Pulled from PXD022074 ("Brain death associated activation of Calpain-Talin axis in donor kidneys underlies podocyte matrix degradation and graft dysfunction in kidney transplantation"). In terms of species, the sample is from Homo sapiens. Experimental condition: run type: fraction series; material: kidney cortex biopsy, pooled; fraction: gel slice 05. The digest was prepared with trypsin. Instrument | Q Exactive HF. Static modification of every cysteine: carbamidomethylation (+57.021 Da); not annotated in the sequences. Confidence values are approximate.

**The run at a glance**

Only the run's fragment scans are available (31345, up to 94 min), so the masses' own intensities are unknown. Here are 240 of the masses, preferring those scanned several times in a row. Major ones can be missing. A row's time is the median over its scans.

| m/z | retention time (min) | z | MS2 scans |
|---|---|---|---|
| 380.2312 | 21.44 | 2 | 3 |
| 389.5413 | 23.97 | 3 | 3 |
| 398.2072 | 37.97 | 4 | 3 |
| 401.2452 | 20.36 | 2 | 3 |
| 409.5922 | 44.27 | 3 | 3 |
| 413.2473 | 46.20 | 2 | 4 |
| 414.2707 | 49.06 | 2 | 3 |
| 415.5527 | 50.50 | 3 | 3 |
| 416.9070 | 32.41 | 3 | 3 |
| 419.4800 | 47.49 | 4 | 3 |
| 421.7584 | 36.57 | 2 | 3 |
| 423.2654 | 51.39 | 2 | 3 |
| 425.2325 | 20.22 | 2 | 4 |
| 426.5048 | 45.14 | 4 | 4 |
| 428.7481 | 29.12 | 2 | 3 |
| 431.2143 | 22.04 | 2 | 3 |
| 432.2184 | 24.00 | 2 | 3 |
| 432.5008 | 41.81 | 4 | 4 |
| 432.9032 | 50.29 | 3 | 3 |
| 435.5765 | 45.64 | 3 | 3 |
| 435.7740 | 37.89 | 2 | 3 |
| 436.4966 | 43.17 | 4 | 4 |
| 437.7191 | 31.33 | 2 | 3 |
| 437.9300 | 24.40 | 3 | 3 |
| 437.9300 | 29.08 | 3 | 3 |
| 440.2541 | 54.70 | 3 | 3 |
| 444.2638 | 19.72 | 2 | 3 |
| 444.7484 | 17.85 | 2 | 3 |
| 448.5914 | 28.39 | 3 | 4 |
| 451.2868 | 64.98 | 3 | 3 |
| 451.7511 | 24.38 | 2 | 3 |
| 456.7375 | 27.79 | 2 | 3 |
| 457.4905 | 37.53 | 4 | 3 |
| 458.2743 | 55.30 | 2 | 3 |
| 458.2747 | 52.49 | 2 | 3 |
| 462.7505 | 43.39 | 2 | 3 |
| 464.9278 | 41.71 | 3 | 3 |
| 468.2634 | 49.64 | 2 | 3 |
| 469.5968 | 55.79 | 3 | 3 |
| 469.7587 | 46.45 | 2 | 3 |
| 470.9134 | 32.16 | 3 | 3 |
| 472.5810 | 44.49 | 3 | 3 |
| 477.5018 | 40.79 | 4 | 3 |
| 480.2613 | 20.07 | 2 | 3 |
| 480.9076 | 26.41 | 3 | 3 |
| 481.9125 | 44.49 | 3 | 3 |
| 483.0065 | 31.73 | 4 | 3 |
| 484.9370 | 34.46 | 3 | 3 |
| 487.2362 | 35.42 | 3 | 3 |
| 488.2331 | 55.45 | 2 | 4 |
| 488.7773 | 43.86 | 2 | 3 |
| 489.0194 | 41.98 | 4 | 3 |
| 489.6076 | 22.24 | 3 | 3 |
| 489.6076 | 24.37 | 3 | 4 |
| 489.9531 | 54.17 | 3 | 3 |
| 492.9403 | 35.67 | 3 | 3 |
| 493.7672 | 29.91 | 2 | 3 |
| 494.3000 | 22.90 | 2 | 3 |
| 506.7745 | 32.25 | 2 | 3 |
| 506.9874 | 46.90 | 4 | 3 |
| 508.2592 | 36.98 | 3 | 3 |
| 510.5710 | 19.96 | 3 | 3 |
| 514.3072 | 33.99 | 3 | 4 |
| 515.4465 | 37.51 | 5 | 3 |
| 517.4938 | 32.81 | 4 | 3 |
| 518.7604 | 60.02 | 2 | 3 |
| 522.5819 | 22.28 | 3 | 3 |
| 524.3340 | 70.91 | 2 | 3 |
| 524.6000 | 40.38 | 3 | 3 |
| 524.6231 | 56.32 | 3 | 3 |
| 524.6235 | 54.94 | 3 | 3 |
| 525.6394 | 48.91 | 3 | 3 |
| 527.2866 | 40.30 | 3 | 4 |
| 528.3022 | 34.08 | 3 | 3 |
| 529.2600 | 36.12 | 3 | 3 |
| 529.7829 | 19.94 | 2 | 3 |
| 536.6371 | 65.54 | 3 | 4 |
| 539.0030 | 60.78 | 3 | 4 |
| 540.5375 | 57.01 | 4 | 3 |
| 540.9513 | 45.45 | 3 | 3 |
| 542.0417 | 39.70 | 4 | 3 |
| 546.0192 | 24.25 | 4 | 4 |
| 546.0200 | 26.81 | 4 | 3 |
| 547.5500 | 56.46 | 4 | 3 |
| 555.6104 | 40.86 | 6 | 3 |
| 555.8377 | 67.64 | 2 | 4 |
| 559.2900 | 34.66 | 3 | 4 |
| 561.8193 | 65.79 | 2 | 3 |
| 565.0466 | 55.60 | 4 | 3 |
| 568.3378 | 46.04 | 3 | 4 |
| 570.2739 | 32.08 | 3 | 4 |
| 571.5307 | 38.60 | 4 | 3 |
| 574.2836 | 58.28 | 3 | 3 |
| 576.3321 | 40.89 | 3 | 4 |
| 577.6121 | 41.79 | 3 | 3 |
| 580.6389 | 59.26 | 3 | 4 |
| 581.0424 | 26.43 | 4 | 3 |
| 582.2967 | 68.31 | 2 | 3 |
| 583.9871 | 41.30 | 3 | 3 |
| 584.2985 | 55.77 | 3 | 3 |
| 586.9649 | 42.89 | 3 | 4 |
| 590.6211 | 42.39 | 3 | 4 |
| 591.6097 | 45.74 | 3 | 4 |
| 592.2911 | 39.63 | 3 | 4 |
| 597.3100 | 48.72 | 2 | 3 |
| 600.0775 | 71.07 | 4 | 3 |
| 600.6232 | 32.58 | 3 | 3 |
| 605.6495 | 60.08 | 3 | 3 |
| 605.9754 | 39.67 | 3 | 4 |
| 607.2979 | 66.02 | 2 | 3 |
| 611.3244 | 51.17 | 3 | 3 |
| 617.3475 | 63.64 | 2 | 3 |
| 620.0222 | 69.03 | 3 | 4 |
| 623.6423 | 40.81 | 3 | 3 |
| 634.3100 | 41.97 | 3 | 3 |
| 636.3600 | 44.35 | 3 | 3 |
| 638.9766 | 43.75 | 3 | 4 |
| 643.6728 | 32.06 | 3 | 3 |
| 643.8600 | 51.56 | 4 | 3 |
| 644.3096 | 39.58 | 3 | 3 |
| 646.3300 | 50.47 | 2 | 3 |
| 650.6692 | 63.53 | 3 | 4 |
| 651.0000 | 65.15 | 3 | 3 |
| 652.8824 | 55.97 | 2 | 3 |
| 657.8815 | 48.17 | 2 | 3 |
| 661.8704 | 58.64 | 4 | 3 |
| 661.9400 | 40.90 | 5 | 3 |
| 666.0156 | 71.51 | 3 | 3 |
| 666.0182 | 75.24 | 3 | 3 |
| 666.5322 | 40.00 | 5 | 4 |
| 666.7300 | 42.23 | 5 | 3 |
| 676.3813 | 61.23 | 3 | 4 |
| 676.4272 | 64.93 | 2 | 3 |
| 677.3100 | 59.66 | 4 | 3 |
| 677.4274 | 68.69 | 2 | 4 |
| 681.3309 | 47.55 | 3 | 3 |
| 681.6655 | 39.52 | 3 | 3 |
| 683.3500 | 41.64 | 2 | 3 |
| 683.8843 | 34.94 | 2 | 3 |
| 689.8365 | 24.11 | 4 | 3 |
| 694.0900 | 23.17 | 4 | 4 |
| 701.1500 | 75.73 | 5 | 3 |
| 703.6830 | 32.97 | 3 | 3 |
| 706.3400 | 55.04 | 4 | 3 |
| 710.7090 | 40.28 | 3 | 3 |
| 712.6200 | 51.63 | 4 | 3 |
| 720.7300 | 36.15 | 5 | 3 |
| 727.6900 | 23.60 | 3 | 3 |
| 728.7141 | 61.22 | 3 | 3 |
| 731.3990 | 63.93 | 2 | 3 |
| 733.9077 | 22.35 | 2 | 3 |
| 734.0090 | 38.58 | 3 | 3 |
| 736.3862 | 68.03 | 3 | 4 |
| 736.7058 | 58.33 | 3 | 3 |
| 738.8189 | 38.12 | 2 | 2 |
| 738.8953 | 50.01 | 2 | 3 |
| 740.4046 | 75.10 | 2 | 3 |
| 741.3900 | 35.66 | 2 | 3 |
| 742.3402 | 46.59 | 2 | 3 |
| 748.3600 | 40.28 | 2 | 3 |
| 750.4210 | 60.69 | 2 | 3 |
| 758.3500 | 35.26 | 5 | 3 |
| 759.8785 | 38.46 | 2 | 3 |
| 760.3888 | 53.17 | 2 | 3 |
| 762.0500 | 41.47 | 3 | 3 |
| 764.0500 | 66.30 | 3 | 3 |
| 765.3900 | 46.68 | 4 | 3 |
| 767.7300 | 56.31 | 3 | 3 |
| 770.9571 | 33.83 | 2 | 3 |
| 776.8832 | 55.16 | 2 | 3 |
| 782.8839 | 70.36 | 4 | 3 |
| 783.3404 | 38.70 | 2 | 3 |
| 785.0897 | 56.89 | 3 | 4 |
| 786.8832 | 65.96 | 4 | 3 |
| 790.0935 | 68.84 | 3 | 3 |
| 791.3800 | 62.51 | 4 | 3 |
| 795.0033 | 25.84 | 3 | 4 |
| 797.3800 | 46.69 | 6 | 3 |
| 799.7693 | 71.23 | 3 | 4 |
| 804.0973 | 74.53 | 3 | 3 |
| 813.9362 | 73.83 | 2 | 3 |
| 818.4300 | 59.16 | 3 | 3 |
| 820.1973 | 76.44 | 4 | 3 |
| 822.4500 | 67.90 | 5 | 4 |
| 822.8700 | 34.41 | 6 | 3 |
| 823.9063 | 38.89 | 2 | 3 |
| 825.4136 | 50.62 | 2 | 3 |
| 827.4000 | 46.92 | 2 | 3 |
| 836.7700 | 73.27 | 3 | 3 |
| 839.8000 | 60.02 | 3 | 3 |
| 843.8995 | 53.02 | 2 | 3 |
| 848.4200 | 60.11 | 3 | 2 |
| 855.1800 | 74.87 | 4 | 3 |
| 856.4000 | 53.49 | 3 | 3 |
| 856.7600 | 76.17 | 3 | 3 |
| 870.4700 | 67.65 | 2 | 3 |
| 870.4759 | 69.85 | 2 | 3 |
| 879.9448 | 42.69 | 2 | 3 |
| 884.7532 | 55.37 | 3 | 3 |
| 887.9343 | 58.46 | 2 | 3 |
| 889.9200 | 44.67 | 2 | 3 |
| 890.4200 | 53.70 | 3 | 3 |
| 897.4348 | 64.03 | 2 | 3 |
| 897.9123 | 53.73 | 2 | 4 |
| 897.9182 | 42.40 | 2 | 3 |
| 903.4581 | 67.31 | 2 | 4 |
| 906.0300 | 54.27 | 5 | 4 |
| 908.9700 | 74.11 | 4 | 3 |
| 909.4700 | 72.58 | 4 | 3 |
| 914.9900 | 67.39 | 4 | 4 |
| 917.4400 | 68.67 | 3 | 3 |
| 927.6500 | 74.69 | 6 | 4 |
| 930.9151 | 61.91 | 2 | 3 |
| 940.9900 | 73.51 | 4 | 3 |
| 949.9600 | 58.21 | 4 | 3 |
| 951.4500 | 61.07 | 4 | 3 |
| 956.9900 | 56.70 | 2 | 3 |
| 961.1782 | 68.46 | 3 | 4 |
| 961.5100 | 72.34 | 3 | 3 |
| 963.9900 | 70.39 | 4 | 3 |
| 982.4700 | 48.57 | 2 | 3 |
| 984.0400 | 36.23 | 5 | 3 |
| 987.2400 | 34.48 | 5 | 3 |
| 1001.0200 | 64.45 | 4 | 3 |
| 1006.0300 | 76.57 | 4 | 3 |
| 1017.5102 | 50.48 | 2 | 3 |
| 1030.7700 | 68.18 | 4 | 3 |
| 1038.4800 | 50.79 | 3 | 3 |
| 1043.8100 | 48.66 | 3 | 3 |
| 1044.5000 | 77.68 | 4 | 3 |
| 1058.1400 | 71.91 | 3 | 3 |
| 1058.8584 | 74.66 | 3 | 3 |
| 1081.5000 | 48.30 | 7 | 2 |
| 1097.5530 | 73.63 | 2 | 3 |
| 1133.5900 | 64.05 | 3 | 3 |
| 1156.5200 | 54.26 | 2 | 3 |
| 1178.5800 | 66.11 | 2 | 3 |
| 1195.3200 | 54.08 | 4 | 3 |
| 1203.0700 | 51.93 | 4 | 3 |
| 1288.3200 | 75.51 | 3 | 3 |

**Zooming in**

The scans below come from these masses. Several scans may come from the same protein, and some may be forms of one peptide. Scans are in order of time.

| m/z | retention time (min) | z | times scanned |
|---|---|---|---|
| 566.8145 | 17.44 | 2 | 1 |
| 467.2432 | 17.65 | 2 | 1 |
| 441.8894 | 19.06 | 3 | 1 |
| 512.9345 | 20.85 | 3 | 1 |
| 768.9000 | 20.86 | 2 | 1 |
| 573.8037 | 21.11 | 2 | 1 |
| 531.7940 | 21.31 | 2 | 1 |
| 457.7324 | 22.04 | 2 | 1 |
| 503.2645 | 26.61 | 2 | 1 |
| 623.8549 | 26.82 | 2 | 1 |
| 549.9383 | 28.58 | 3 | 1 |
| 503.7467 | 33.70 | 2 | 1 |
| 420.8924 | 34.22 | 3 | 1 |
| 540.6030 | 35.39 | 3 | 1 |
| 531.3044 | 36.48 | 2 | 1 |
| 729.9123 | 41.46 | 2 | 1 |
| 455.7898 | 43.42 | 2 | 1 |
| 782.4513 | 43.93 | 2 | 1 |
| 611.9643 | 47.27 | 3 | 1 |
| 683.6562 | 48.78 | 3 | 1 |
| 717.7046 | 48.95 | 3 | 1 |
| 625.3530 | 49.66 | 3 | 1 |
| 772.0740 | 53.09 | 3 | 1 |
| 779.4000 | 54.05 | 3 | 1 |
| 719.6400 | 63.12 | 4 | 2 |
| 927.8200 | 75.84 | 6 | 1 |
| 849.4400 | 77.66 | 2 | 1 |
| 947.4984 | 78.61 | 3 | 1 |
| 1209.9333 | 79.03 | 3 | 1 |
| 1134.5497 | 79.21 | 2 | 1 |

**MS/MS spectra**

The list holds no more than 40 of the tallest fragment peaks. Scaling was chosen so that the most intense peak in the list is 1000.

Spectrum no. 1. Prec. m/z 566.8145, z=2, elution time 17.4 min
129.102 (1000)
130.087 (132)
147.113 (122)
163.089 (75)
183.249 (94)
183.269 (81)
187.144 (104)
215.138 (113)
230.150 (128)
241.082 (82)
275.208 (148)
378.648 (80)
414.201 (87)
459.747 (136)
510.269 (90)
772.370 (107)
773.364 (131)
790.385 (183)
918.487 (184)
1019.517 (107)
Sequence: LTKQEEEKK
Posterior probability: 99%
Not ruled out: none in contention
Peak assignments:
129.102,y1-H2O
918.487,y7
790.385,y6
275.208,y2
459.747,y7 2+
130.087,y1-NH3
773.364,y6-NH3
230.150,int. TK
147.113,y1
215.138,b2
772.370,y6-H2O
1019.517,y8
187.144,a2
510.269,y8 2+

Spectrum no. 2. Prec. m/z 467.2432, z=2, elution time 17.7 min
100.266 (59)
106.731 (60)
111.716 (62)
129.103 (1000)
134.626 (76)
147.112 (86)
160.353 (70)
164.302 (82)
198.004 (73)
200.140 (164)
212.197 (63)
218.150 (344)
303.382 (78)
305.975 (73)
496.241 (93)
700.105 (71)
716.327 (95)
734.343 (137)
Sequence: AKTHYDAK
Posterior probability: 99%
Not ruled out: none in contention
Peak assignments:
129.103,y1-H2O
218.150,y2
200.140,b2
734.343,y6
716.327,b6
496.241,y4
147.112,y1

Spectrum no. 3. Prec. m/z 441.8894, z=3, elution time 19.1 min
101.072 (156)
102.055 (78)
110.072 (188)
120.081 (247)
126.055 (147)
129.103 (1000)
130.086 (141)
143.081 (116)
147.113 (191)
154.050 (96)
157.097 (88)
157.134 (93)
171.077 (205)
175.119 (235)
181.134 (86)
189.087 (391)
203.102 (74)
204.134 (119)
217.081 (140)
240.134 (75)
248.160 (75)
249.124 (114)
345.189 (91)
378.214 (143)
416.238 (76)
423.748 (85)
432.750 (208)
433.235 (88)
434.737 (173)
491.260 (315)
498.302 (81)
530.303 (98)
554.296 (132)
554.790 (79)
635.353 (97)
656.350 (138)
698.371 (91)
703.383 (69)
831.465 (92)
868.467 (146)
Sequence: SEFEKENQKGK
Posterior probability: 99%
Not ruled out: none in contention
Peak assignments:
129.103,y1-H2O
189.087,a2
120.081,Imm-F
147.113,y1
101.072,Imm-Q
130.086,y1-NH3
217.081,b2
554.296,y9 2+
204.134,y2
831.465,y7
102.055,Imm-E
416.238,y7 2+
703.383,y6

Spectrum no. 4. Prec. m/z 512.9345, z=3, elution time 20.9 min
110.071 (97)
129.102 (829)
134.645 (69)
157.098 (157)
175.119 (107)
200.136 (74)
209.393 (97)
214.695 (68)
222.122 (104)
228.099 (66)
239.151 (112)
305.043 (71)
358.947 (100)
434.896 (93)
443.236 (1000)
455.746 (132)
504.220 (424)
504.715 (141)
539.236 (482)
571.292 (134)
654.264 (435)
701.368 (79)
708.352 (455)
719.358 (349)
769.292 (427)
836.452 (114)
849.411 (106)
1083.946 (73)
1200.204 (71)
Sequence: VGSTENIKHQPGGGR
Posterior probability: 99%
Not ruled out: none in contention
Peak assignments:
443.236,y5
129.102,a2
708.352,y7
719.358,y14 2+
157.098,b2
571.292,y6
836.452,y8
175.119,y1
222.122,y5 2+
110.071,Imm-H

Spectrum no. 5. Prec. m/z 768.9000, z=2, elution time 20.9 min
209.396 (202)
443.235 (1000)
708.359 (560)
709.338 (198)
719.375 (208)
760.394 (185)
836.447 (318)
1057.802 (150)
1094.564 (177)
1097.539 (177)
The same neutral mass as scan 4, at another charge and at about the same time. Shared peaks include that scan's y5, y7, y8 and y14 2+.
Sequence: VGSTENIKHQPGGGR
Posterior probability: 90%
Not ruled out: none in contention
Peak assignments:
443.235,y5
708.359,y7
836.447,y8
719.375,y14 2+
760.394,precursor-NH3 2+
1094.564,b10

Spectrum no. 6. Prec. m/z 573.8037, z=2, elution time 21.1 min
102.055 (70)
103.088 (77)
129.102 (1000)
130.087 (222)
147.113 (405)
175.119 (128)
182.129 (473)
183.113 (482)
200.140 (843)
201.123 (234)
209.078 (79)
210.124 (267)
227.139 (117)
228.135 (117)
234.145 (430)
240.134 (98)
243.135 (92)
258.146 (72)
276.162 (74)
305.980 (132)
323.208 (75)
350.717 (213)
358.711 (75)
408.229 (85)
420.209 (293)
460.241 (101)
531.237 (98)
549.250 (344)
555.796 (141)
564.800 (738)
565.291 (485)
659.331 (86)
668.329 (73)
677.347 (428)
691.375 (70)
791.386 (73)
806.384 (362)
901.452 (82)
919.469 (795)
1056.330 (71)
Sequence: QVLEKEGESK
Posterior probability: 99%
Not ruled out: none in contention
Peak assignments:
129.102,y1-H2O
200.140,a2
919.469,y8
564.800,precursor-H2O 2+
565.291,precursor-NH3 2+
234.145,y2
677.347,y6
147.113,y1
806.384,y7
549.250,y5
420.209,y4
210.124,b2-H2O
130.087,y1-NH3
228.135,b2
460.241,y8 2+
531.237,y5-H2O
240.134,int. EK-H2O
243.135,int. LE
659.331,y6-H2O
323.208,b3-H2O
258.146,int. EK
102.055,Imm-E

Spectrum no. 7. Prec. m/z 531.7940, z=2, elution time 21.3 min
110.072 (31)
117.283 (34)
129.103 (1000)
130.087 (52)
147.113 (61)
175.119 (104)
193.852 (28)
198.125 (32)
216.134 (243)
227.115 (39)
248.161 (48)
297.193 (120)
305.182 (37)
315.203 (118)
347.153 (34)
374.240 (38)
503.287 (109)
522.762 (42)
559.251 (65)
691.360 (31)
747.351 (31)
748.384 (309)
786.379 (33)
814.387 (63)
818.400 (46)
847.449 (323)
Sequence: SKVGSTENIK
Posterior probability: 99%
Not ruled out: none in contention
Peak assignments:
129.103,y1-H2O
847.449,y8
748.384,y7
216.134,b2
297.193,b3-H2O
315.203,b3
503.287,y4
147.113,y1
130.087,y1-NH3
374.240,y3
198.125,b2-H2O
691.360,y6

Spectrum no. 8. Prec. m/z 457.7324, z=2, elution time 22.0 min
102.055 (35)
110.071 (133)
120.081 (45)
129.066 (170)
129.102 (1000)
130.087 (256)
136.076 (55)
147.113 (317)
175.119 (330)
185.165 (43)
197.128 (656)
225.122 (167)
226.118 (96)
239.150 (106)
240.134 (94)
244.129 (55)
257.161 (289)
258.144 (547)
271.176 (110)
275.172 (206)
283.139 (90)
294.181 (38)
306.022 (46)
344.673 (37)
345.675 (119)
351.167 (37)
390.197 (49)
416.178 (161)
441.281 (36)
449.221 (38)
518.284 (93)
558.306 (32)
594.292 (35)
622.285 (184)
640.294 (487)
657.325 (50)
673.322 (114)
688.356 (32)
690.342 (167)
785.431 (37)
Sequence: [Gln->pyro-Glu]-QIGDKDQK
Posterior probability: 99%
Not ruled out: none in contention
Peak assignments:
129.102,y1-H2O
197.128,a2
258.144,y2-NH3
640.294,b6
147.113,y1
257.161,y2-H2O
130.087,y1-NH3
275.172,y2
622.285,b6-H2O
690.342,y6
225.122,b2
416.178,int. GDKD
345.675,y6 2+
673.322,y6-NH3
244.129,int. DK
390.197,y3
449.221,precursor-NH3 2+

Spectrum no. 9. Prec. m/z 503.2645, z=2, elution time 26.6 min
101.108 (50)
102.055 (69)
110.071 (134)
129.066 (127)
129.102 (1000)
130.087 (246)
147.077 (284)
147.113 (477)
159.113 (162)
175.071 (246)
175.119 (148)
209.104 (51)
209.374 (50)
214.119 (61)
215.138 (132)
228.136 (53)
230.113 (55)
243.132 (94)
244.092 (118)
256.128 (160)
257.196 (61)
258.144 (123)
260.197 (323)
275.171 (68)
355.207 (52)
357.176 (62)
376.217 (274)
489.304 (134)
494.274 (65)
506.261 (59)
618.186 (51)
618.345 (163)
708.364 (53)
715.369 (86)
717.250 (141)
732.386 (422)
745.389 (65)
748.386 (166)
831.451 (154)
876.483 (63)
Sequence: SSVNELTQK
Posterior probability: 99%
Not ruled out: none in contention
Peak assignments:
129.102,y1-H2O
147.113,y1
732.386,y6
147.077,a2
376.217,y3
130.087,y1-NH3
175.071,b2
618.345,y5
256.128,b3-H2O
831.451,y7
489.304,y4
215.138,int. LT
258.144,y2-NH3
244.092,int. NE
243.132,int. EL
715.369,y6-NH3
102.055,Imm-E
275.171,y2
357.176,int. NEL
214.119,int. VN
230.113,int. TQ
101.108,Imm-K

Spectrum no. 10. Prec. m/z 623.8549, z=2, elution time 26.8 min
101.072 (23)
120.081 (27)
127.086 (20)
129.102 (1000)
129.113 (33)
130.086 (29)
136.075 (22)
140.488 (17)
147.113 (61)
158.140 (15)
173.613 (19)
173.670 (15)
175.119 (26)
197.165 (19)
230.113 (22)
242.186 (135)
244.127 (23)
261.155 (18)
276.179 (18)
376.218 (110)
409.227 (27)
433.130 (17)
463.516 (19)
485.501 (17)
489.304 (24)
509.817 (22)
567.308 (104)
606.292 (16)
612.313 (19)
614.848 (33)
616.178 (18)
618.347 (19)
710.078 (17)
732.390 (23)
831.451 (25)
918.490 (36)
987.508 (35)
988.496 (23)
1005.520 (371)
Compared with scan 9, this peptide measures about 241.18 Da heavier. Shared peaks include scan 9's y1, y3, y4, y5, y6 and y7.
Sequence: LKSSVNELTQK
Posterior probability: 99%
Not ruled out: none in contention
Peak assignments:
129.102,y1-H2O
1005.520,y9
242.186,b2
376.218,y3
567.308,y10 2+
147.113,y1
918.490,y8
987.508,y9-H2O
614.848,precursor-H2O 2+
130.086,y1-NH3
831.451,y7
489.304,y4
732.390,y6
988.496,y9-NH3
101.072,Imm-Q
230.113,int. TQ
618.347,y5

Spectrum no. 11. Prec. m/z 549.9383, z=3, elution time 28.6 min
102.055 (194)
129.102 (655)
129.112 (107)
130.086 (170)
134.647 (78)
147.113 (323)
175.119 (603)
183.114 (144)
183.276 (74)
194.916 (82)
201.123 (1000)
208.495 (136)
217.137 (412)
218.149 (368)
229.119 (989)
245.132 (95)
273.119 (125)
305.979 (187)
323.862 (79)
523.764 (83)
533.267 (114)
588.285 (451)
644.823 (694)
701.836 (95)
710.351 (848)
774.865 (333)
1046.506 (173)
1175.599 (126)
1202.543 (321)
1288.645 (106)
Sequence: VEMLETERGQQEAK
Posterior probability: 99%
Not ruled out: none in contention
Peak assignments:
201.123,a2
229.119,b2
710.351,y12 2+
644.823,y11 2+
129.102,y1-H2O
588.285,y10 2+
217.137,int. ML-CO
218.149,y2
774.865,y13 2+
147.113,y1
102.055,Imm-E
1046.506,y9
130.086,y1-NH3
129.112,Imm-R
1288.645,y11
245.132,int. ML
701.836,y12-NH3 2+
523.764,y9 2+

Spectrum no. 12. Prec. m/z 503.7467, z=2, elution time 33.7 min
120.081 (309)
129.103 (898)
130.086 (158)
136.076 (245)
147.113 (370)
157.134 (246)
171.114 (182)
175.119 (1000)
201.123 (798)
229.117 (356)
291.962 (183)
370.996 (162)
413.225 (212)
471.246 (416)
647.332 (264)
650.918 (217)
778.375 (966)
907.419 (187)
Sequence: VEMLETER
Posterior probability: 98%
Not ruled out: none in contention
Peak assignments:
175.119,y1
778.375,y6
201.123,a2
229.117,b2
647.332,y5
907.419,y7

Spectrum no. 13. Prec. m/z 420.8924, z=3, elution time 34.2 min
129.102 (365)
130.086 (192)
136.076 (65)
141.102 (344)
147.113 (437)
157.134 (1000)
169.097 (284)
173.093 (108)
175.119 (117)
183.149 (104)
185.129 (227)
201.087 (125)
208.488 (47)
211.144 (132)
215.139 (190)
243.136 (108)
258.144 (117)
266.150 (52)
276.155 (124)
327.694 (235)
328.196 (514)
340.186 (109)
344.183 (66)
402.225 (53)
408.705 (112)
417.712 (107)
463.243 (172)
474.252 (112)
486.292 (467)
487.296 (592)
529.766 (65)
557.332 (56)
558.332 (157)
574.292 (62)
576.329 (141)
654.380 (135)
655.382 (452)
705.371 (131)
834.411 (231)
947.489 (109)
Sequence: LAEIEEIKCR
Posterior probability: 99%
Not ruled out: none in contention
Peak assignments:
157.134,a2
834.411,y6
185.129,b2
463.243,y3
576.329,y4
705.371,y5
175.119,y1
408.705,y6-H2O 2+
474.252,y7 2+
947.489,y7
417.712,y6 2+
344.183,y5-H2O 2+
529.766,y8-H2O 2+
574.292,y9 2+

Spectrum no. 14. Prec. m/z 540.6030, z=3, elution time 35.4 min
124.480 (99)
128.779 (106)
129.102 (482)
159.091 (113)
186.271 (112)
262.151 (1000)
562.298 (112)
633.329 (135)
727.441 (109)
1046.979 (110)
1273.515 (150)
Sequence: VKSMTSAHGSASVNSR at M+1
Posterior probability: 55%
Not ruled out: WAPNENKFAVGSGSR 15%; something unlisted 30%
More than one sequence is compatible with the scan.
Peak assignments (first sequence):
262.151,y2
633.329,y6
562.298,y5

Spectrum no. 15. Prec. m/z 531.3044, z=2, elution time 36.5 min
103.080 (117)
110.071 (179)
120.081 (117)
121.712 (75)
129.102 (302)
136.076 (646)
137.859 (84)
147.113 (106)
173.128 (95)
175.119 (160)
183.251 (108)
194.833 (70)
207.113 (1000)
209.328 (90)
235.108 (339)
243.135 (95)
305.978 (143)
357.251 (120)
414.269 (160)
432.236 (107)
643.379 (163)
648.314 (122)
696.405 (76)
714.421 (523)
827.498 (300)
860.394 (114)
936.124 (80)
Sequence: AYIATQGPLK
Posterior probability: 99%
Not ruled out: none in contention
Peak assignments:
207.113,a2
136.076,Imm-Y
714.421,y7
235.108,b2
129.102,y1-H2O
827.498,y8
643.379,y6
414.269,y4
357.251,y3
147.113,y1
696.405,y7-H2O

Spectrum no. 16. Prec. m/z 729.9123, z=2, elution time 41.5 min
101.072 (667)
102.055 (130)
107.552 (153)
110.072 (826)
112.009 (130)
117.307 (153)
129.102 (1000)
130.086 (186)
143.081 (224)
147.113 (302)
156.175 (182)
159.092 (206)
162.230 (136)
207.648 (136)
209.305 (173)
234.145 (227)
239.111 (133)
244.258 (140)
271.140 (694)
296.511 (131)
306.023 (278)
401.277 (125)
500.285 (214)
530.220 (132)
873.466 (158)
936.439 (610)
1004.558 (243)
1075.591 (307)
Sequence: AAQLATEIADIKSK
Posterior probability: 90%
Not ruled out: none in contention
Peak assignments:
129.102,y1-H2O
271.140,b3
101.072,Imm-Q
1075.591,y10
147.113,y1
1004.558,y9
234.145,y2
143.081,b2
130.086,y1-NH3
102.055,Imm-E

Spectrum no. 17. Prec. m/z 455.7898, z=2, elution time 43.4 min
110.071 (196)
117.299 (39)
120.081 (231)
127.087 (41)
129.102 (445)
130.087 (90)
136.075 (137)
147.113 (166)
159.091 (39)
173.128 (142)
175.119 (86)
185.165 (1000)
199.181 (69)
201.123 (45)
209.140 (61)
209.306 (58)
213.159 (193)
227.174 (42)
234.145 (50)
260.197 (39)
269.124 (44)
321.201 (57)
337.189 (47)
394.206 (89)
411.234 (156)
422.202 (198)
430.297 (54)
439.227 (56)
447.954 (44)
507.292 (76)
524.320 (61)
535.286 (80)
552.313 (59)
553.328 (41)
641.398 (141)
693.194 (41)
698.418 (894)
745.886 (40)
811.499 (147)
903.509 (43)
Sequence: VLGPNGLLK
Posterior probability: 99%
Not ruled out: none in contention
Peak assignments:
185.165,a2
698.418,y7
129.102,y1-H2O
213.159,b2
147.113,y1
811.499,y8
641.398,y6
130.087,y1-NH3
199.181,int. LL-CO
321.201,y6 2+
430.297,y4
269.124,int. GPN
227.174,int. LL
260.197,y2

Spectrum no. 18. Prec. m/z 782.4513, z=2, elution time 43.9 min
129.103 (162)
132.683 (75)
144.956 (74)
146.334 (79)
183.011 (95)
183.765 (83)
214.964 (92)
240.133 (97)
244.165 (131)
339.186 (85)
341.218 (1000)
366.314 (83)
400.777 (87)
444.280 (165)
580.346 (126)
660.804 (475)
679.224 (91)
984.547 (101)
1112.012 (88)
Sequence: KPMSLASGLVPAAPPK
Posterior probability: 60%
Not ruled out: something unlisted 40%
Peak assignments:
341.218,y3
129.103,y1-H2O
244.165,y2
580.346,y6
984.547,b10
240.133,int. PAA
339.186,b3-H2O

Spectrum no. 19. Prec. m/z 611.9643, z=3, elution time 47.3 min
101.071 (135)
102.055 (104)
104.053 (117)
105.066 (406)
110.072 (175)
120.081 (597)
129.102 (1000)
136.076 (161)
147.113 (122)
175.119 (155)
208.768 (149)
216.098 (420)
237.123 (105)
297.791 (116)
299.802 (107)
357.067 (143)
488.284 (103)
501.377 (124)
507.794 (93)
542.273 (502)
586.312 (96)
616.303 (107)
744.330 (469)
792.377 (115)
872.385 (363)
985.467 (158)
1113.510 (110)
Sequence: SQETFKQLQSDFYGR
Posterior probability: 90%
Not ruled out: none in contention
Peak assignments:
120.081,Imm-F
542.273,y4
744.330,y6
216.098,b2
872.385,y7
136.076,Imm-Y
985.467,y8
175.119,y1
101.071,Imm-Q
102.055,Imm-E

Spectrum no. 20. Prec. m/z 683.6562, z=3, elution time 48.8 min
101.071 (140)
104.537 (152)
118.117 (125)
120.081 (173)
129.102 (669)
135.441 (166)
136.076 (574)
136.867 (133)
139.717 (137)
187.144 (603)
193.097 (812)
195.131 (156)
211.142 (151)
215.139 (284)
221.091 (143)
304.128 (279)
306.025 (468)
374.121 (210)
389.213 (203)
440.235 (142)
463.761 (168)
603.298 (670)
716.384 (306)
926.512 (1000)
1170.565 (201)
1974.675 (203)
Sequence: GYTLADEEEDPLIYQHR
Posterior probability: 90%
Not ruled out: none in contention
Peak assignments:
926.512,y7
193.097,a2
603.298,y4
187.144,int. TL-CO
136.076,Imm-Y
716.384,y5
215.139,int. TL
304.128,b3-H2O
463.761,y7 2+
211.142,int. PL
221.091,b2
440.235,y3
101.071,Imm-Q

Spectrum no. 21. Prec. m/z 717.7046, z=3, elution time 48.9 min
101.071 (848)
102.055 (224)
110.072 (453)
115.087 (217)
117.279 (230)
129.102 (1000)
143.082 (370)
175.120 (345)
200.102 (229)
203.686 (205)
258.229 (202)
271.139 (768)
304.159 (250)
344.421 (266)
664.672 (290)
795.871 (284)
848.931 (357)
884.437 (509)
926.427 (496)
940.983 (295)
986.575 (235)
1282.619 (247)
Compared with scan 16, this peptide measures about 692.28 Da heavier. The peaks in common include that scan's b2 and b3. Moved by the same mass: scan 16's y2 to 926.427 (y7 here).
Sequence: AAQLATEIADIKSKYDEER
Posterior probability: 90%
Not ruled out: none in contention
Peak assignments:
101.071,Imm-Q
271.139,b3
884.437,y15 2+
926.427,y7
143.082,b2
848.931,y14 2+
175.120,y1
940.983,y16 2+
304.159,y2
1282.619,y10
200.102,int. AQ
102.055,Imm-E
115.087,a2

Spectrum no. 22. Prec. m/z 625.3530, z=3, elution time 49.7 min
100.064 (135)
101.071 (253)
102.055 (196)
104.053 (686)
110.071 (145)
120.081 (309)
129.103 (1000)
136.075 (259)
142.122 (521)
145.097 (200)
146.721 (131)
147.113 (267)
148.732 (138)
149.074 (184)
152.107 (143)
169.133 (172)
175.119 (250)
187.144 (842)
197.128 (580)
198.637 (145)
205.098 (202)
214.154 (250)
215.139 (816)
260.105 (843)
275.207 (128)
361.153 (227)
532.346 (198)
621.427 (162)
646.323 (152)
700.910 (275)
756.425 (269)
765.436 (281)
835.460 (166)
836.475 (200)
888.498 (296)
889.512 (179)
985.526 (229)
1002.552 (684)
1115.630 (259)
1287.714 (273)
Sequence: LTMQITALNENLGTVKK
Posterior probability: 99%
Not ruled out: none in contention
Peak assignments:
129.103,y1-H2O
260.105,int. MQ
187.144,a2
215.139,b2
104.053,Imm-M
1002.552,y9
197.128,b2-H2O
888.498,y8
700.910,y13 2+
1287.714,y12
756.425,y14-NH3 2+
147.113,y1
1115.630,y10
101.071,Imm-Q
985.526,y9-NH3
361.153,int. TMQ
532.346,y5
102.055,Imm-E
275.207,y2

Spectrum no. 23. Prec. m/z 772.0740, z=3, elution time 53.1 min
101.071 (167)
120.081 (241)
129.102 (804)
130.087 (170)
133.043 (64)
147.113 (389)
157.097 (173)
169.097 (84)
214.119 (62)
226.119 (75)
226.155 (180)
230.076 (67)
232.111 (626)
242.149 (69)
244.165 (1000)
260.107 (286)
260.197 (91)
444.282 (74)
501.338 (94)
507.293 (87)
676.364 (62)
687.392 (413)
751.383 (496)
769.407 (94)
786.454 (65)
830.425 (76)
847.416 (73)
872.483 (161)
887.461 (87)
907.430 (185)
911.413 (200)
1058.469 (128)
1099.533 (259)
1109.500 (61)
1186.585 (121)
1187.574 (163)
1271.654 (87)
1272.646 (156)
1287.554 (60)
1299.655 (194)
Sequence: [Gln->pyro-Glu]-QLSSEKLMDKEQQVADLQLK
Posterior probability: 90%
Not ruled out: none in contention
Peak assignments:
129.102,y1-H2O
687.392,y6
147.113,y1
907.430,b16 2+
130.087,y1-NH3
101.071,Imm-Q
769.407,b7
501.338,y4
260.197,y2

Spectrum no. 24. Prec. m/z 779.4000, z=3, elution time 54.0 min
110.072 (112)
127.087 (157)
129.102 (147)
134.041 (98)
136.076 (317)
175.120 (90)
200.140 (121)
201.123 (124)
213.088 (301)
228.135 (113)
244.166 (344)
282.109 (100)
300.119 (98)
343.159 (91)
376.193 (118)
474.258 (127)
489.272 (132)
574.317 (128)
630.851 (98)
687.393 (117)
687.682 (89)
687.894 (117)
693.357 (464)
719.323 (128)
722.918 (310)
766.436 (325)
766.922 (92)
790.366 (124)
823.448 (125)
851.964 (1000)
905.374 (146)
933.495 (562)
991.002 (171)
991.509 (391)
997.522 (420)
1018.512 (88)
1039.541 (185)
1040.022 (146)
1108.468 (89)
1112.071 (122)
Sequence: LGSPDYGNSALLSLPGYRPTTR at M+1
Posterior probability: 55%
Not ruled out: something unlisted 45%
Peak assignments:
851.964,y16 2+
933.495,y17 2+
693.357,y19 3+
991.509,y18 2+ iso1
766.436,y14 2+
136.076,Imm-Y
722.918,y13 2+
213.088,int. PD
1039.541,y19 2+
991.002,y18 2+
574.317,y10 2+
474.258,y4
823.448,y15 2+
201.123,int. LS
687.894,y12 2+ iso1
687.393,y12 2+
282.109,int. SPD-H2O
300.119,int. SPD
630.851,y11 2+
175.120,y1

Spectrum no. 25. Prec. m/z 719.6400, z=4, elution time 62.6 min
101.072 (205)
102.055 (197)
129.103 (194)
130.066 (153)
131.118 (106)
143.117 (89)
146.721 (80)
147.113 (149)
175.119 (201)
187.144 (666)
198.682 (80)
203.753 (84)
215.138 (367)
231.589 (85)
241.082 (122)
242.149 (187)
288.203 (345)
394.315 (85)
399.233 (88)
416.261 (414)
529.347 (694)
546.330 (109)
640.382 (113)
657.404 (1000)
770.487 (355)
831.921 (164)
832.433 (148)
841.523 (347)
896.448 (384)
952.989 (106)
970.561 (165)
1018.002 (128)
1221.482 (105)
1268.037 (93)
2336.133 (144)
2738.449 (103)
Sequence: unassigned

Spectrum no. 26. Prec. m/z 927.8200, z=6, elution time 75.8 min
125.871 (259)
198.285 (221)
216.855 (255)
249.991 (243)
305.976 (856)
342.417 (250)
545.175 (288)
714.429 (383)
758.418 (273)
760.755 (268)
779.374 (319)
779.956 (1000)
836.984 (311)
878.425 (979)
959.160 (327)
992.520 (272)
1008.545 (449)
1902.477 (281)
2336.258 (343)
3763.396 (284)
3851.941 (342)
Sequence: not identified

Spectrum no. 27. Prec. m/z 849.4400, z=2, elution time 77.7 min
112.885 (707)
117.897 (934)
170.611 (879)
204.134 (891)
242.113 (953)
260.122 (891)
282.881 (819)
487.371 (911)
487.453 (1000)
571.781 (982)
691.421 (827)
Sequence: STAMDTLSSLVFQLGK
Posterior probability: 45%
Not ruled out: something unlisted 55%
Peak assignments:
242.113,b3-H2O
204.134,y2
260.122,b3
691.421,y6

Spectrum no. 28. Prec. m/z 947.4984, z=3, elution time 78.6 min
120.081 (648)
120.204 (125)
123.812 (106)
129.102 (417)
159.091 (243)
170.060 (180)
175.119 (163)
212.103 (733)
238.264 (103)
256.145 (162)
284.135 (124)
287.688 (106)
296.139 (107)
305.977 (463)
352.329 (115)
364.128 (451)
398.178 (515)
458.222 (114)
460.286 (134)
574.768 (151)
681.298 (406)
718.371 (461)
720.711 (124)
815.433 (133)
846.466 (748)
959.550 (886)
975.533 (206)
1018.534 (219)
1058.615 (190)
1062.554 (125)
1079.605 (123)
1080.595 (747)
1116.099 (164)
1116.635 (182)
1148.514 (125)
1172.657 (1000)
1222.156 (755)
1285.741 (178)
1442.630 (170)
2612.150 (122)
Sequence: WPNPDAPISSTFELINVIKEEALTR
Posterior probability: 99%
Not ruled out: none in contention
Peak assignments:
1172.657,y10
959.550,y8
1222.156,y22 2+
846.466,y7
1080.595,y19 2+
212.103,int. PN
120.081,Imm-F
398.178,b3
718.371,y6
681.298,b6
159.091,Imm-W
975.533,y17 2+
1058.615,y9
1285.741,y11
1116.099,y20 2+
175.119,y1
256.145,a2
460.286,y4
284.135,b2
458.222,int. KEEA

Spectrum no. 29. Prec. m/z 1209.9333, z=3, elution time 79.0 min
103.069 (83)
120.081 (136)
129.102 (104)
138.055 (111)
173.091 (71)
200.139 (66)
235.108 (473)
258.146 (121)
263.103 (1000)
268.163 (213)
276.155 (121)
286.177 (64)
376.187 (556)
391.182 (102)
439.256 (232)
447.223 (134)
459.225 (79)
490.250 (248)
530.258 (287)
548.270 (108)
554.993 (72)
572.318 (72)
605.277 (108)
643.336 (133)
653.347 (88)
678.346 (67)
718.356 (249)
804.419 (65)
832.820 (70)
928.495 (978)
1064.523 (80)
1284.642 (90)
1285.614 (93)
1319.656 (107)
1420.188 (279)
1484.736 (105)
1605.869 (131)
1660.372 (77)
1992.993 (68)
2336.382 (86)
Sequence: DFIATLEAEAFDDVVGETVGKTDYIPLLDVDEK
Posterior probability: 90%
Not ruled out: none in contention
Peak assignments:
263.103,b2
928.495,y8
376.187,b3
235.108,a2
530.258,b5-H2O
718.356,y6
490.250,y4
439.256,int. PLLD
268.163,int. IAT-H2O
120.081,Imm-F
447.223,b4
276.155,y2
258.146,y2-H2O
605.277,y5
548.270,b5
1319.656,y11
129.102,y1-H2O
391.182,y3
653.347,int. PLLDVD
173.091,int. AT
286.177,int. IAT

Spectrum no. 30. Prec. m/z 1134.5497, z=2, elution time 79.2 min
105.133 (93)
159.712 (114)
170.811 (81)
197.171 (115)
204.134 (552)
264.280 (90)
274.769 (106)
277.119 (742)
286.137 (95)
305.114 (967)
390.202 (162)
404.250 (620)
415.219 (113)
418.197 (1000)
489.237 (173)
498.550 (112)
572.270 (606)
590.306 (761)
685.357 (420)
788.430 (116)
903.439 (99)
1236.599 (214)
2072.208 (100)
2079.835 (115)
Sequence: [Acetyl]-DFIATLEAEAFDDVVGETVGK
Posterior probability: 40%
Not ruled out: something unlisted 60%
Peak assignments:
418.197,b3
305.114,b2
590.306,y6
277.119,a2
404.250,y4
572.270,b5-H2O
204.134,y2
685.357,b6-H2O
1236.599,y12
489.237,b4
390.202,a3
415.219,int. ATLE
903.439,b8
286.137,int. VGE

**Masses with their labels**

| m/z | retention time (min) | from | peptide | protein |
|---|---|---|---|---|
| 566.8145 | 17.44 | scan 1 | LTKQEEEKK | EEA1 |
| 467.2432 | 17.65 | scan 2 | AKTHYDAK | NUMA1 |
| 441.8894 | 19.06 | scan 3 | SEFEKENQKGK | EEA1 |
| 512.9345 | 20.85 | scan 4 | VGSTENIKHQPGGGR | MAP4 |
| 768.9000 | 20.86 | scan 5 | VGSTENIKHQPGGGR | MAP4 |
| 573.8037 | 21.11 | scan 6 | QVLEKEGESK | NUMA1 |
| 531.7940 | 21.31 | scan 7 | SKVGSTENIK | MAP4 |
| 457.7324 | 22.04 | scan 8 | [Gln->pyro-Glu]-QIGDKDQK | EEA1 |
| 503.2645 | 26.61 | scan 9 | SSVNELTQK | EEA1 |
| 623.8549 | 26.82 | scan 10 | LKSSVNELTQK | EEA1 |
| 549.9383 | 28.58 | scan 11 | VEMLETERGQQEAK | NUMA1 |
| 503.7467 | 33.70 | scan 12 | VEMLETER | NUMA1 |
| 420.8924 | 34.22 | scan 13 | LAEIEEIKCR | EEA1 |
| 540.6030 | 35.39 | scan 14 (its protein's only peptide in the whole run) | VKSMTSAHGSASVNSR at M+1 (uncertain) | CEP170, if the peptide is right (rests on one peptide) |
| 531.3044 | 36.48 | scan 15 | AYIATQGPLK | PTPRG |
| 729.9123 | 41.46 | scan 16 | AAQLATEIADIKSK | EEA1 |
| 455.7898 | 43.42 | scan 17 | VLGPNGLLK | ABCC2 |
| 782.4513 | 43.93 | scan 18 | KPMSLASGLVPAAPPK (uncertain) | MAP4, if the peptide is right |
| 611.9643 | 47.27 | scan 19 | SQETFKQLQSDFYGR | EEA1 |
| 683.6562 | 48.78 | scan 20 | GYTLADEEEDPLIYQHR | MTOR |
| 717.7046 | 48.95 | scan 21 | AAQLATEIADIKSKYDEER | EEA1 |
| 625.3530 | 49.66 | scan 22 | LTMQITALNENLGTVKK | EEA1 |
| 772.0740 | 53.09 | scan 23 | [Gln->pyro-Glu]-QLSSEKLMDKEQQVADLQLK | EEA1 |
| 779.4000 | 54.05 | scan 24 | LGSPDYGNSALLSLPGYRPTTR at M+1 (uncertain) | NUMA1, if the peptide is right |
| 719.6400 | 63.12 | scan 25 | no label | - |
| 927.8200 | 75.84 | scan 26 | no label | - |
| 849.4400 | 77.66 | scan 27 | STAMDTLSSLVFQLGK (only a guess) | MTOR, if the peptide is right |
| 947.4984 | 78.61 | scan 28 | WPNPDAPISSTFELINVIKEEALTR | PTPRG |
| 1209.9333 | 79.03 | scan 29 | DFIATLEAEAFDDVVGETVGKTDYIPLLDVDEK | MAP4 |
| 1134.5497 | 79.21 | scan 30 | [Acetyl]-DFIATLEAEAFDDVVGETVGK (only a guess) | MAP4, if the peptide is right |

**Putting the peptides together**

- Scans 1, 3, 8, 9, 10, 13, 16, 19, 21, 22 and 23: 11 peptides of Early endosome antigen 1 (EEA1, Q15075). These scans cover residues 165-183, 293-303, 442-461, 517-524, 802-810, 874-884, 1024-1038, 1126-1135 and 1239-1255 of its 1411 residues.
- Scans 2, 6, 11 and 12: 4 peptides of Nuclear mitotic apparatus protein 1 (NUMA1, Q14980). These scans cover residues 436-449, 1240-1249 and 1617-1624 of its 2115 residues. Scan 24 may belong here too.
- Scans 4, 5, 7 and 29: 3 peptides of Microtubule-associated protein 4 (MAP4, P27816). These scans cover residues 24-56 and 937-953 of its 1152 residues. Scans 18 and 30 may belong here too.
- Scans 15 and 28: 2 peptides of Receptor-type tyrosine-protein phosphatase gamma (PTPRG, P23470). These scans cover residues 920-929 and 1319-1343 of its 1445 residues.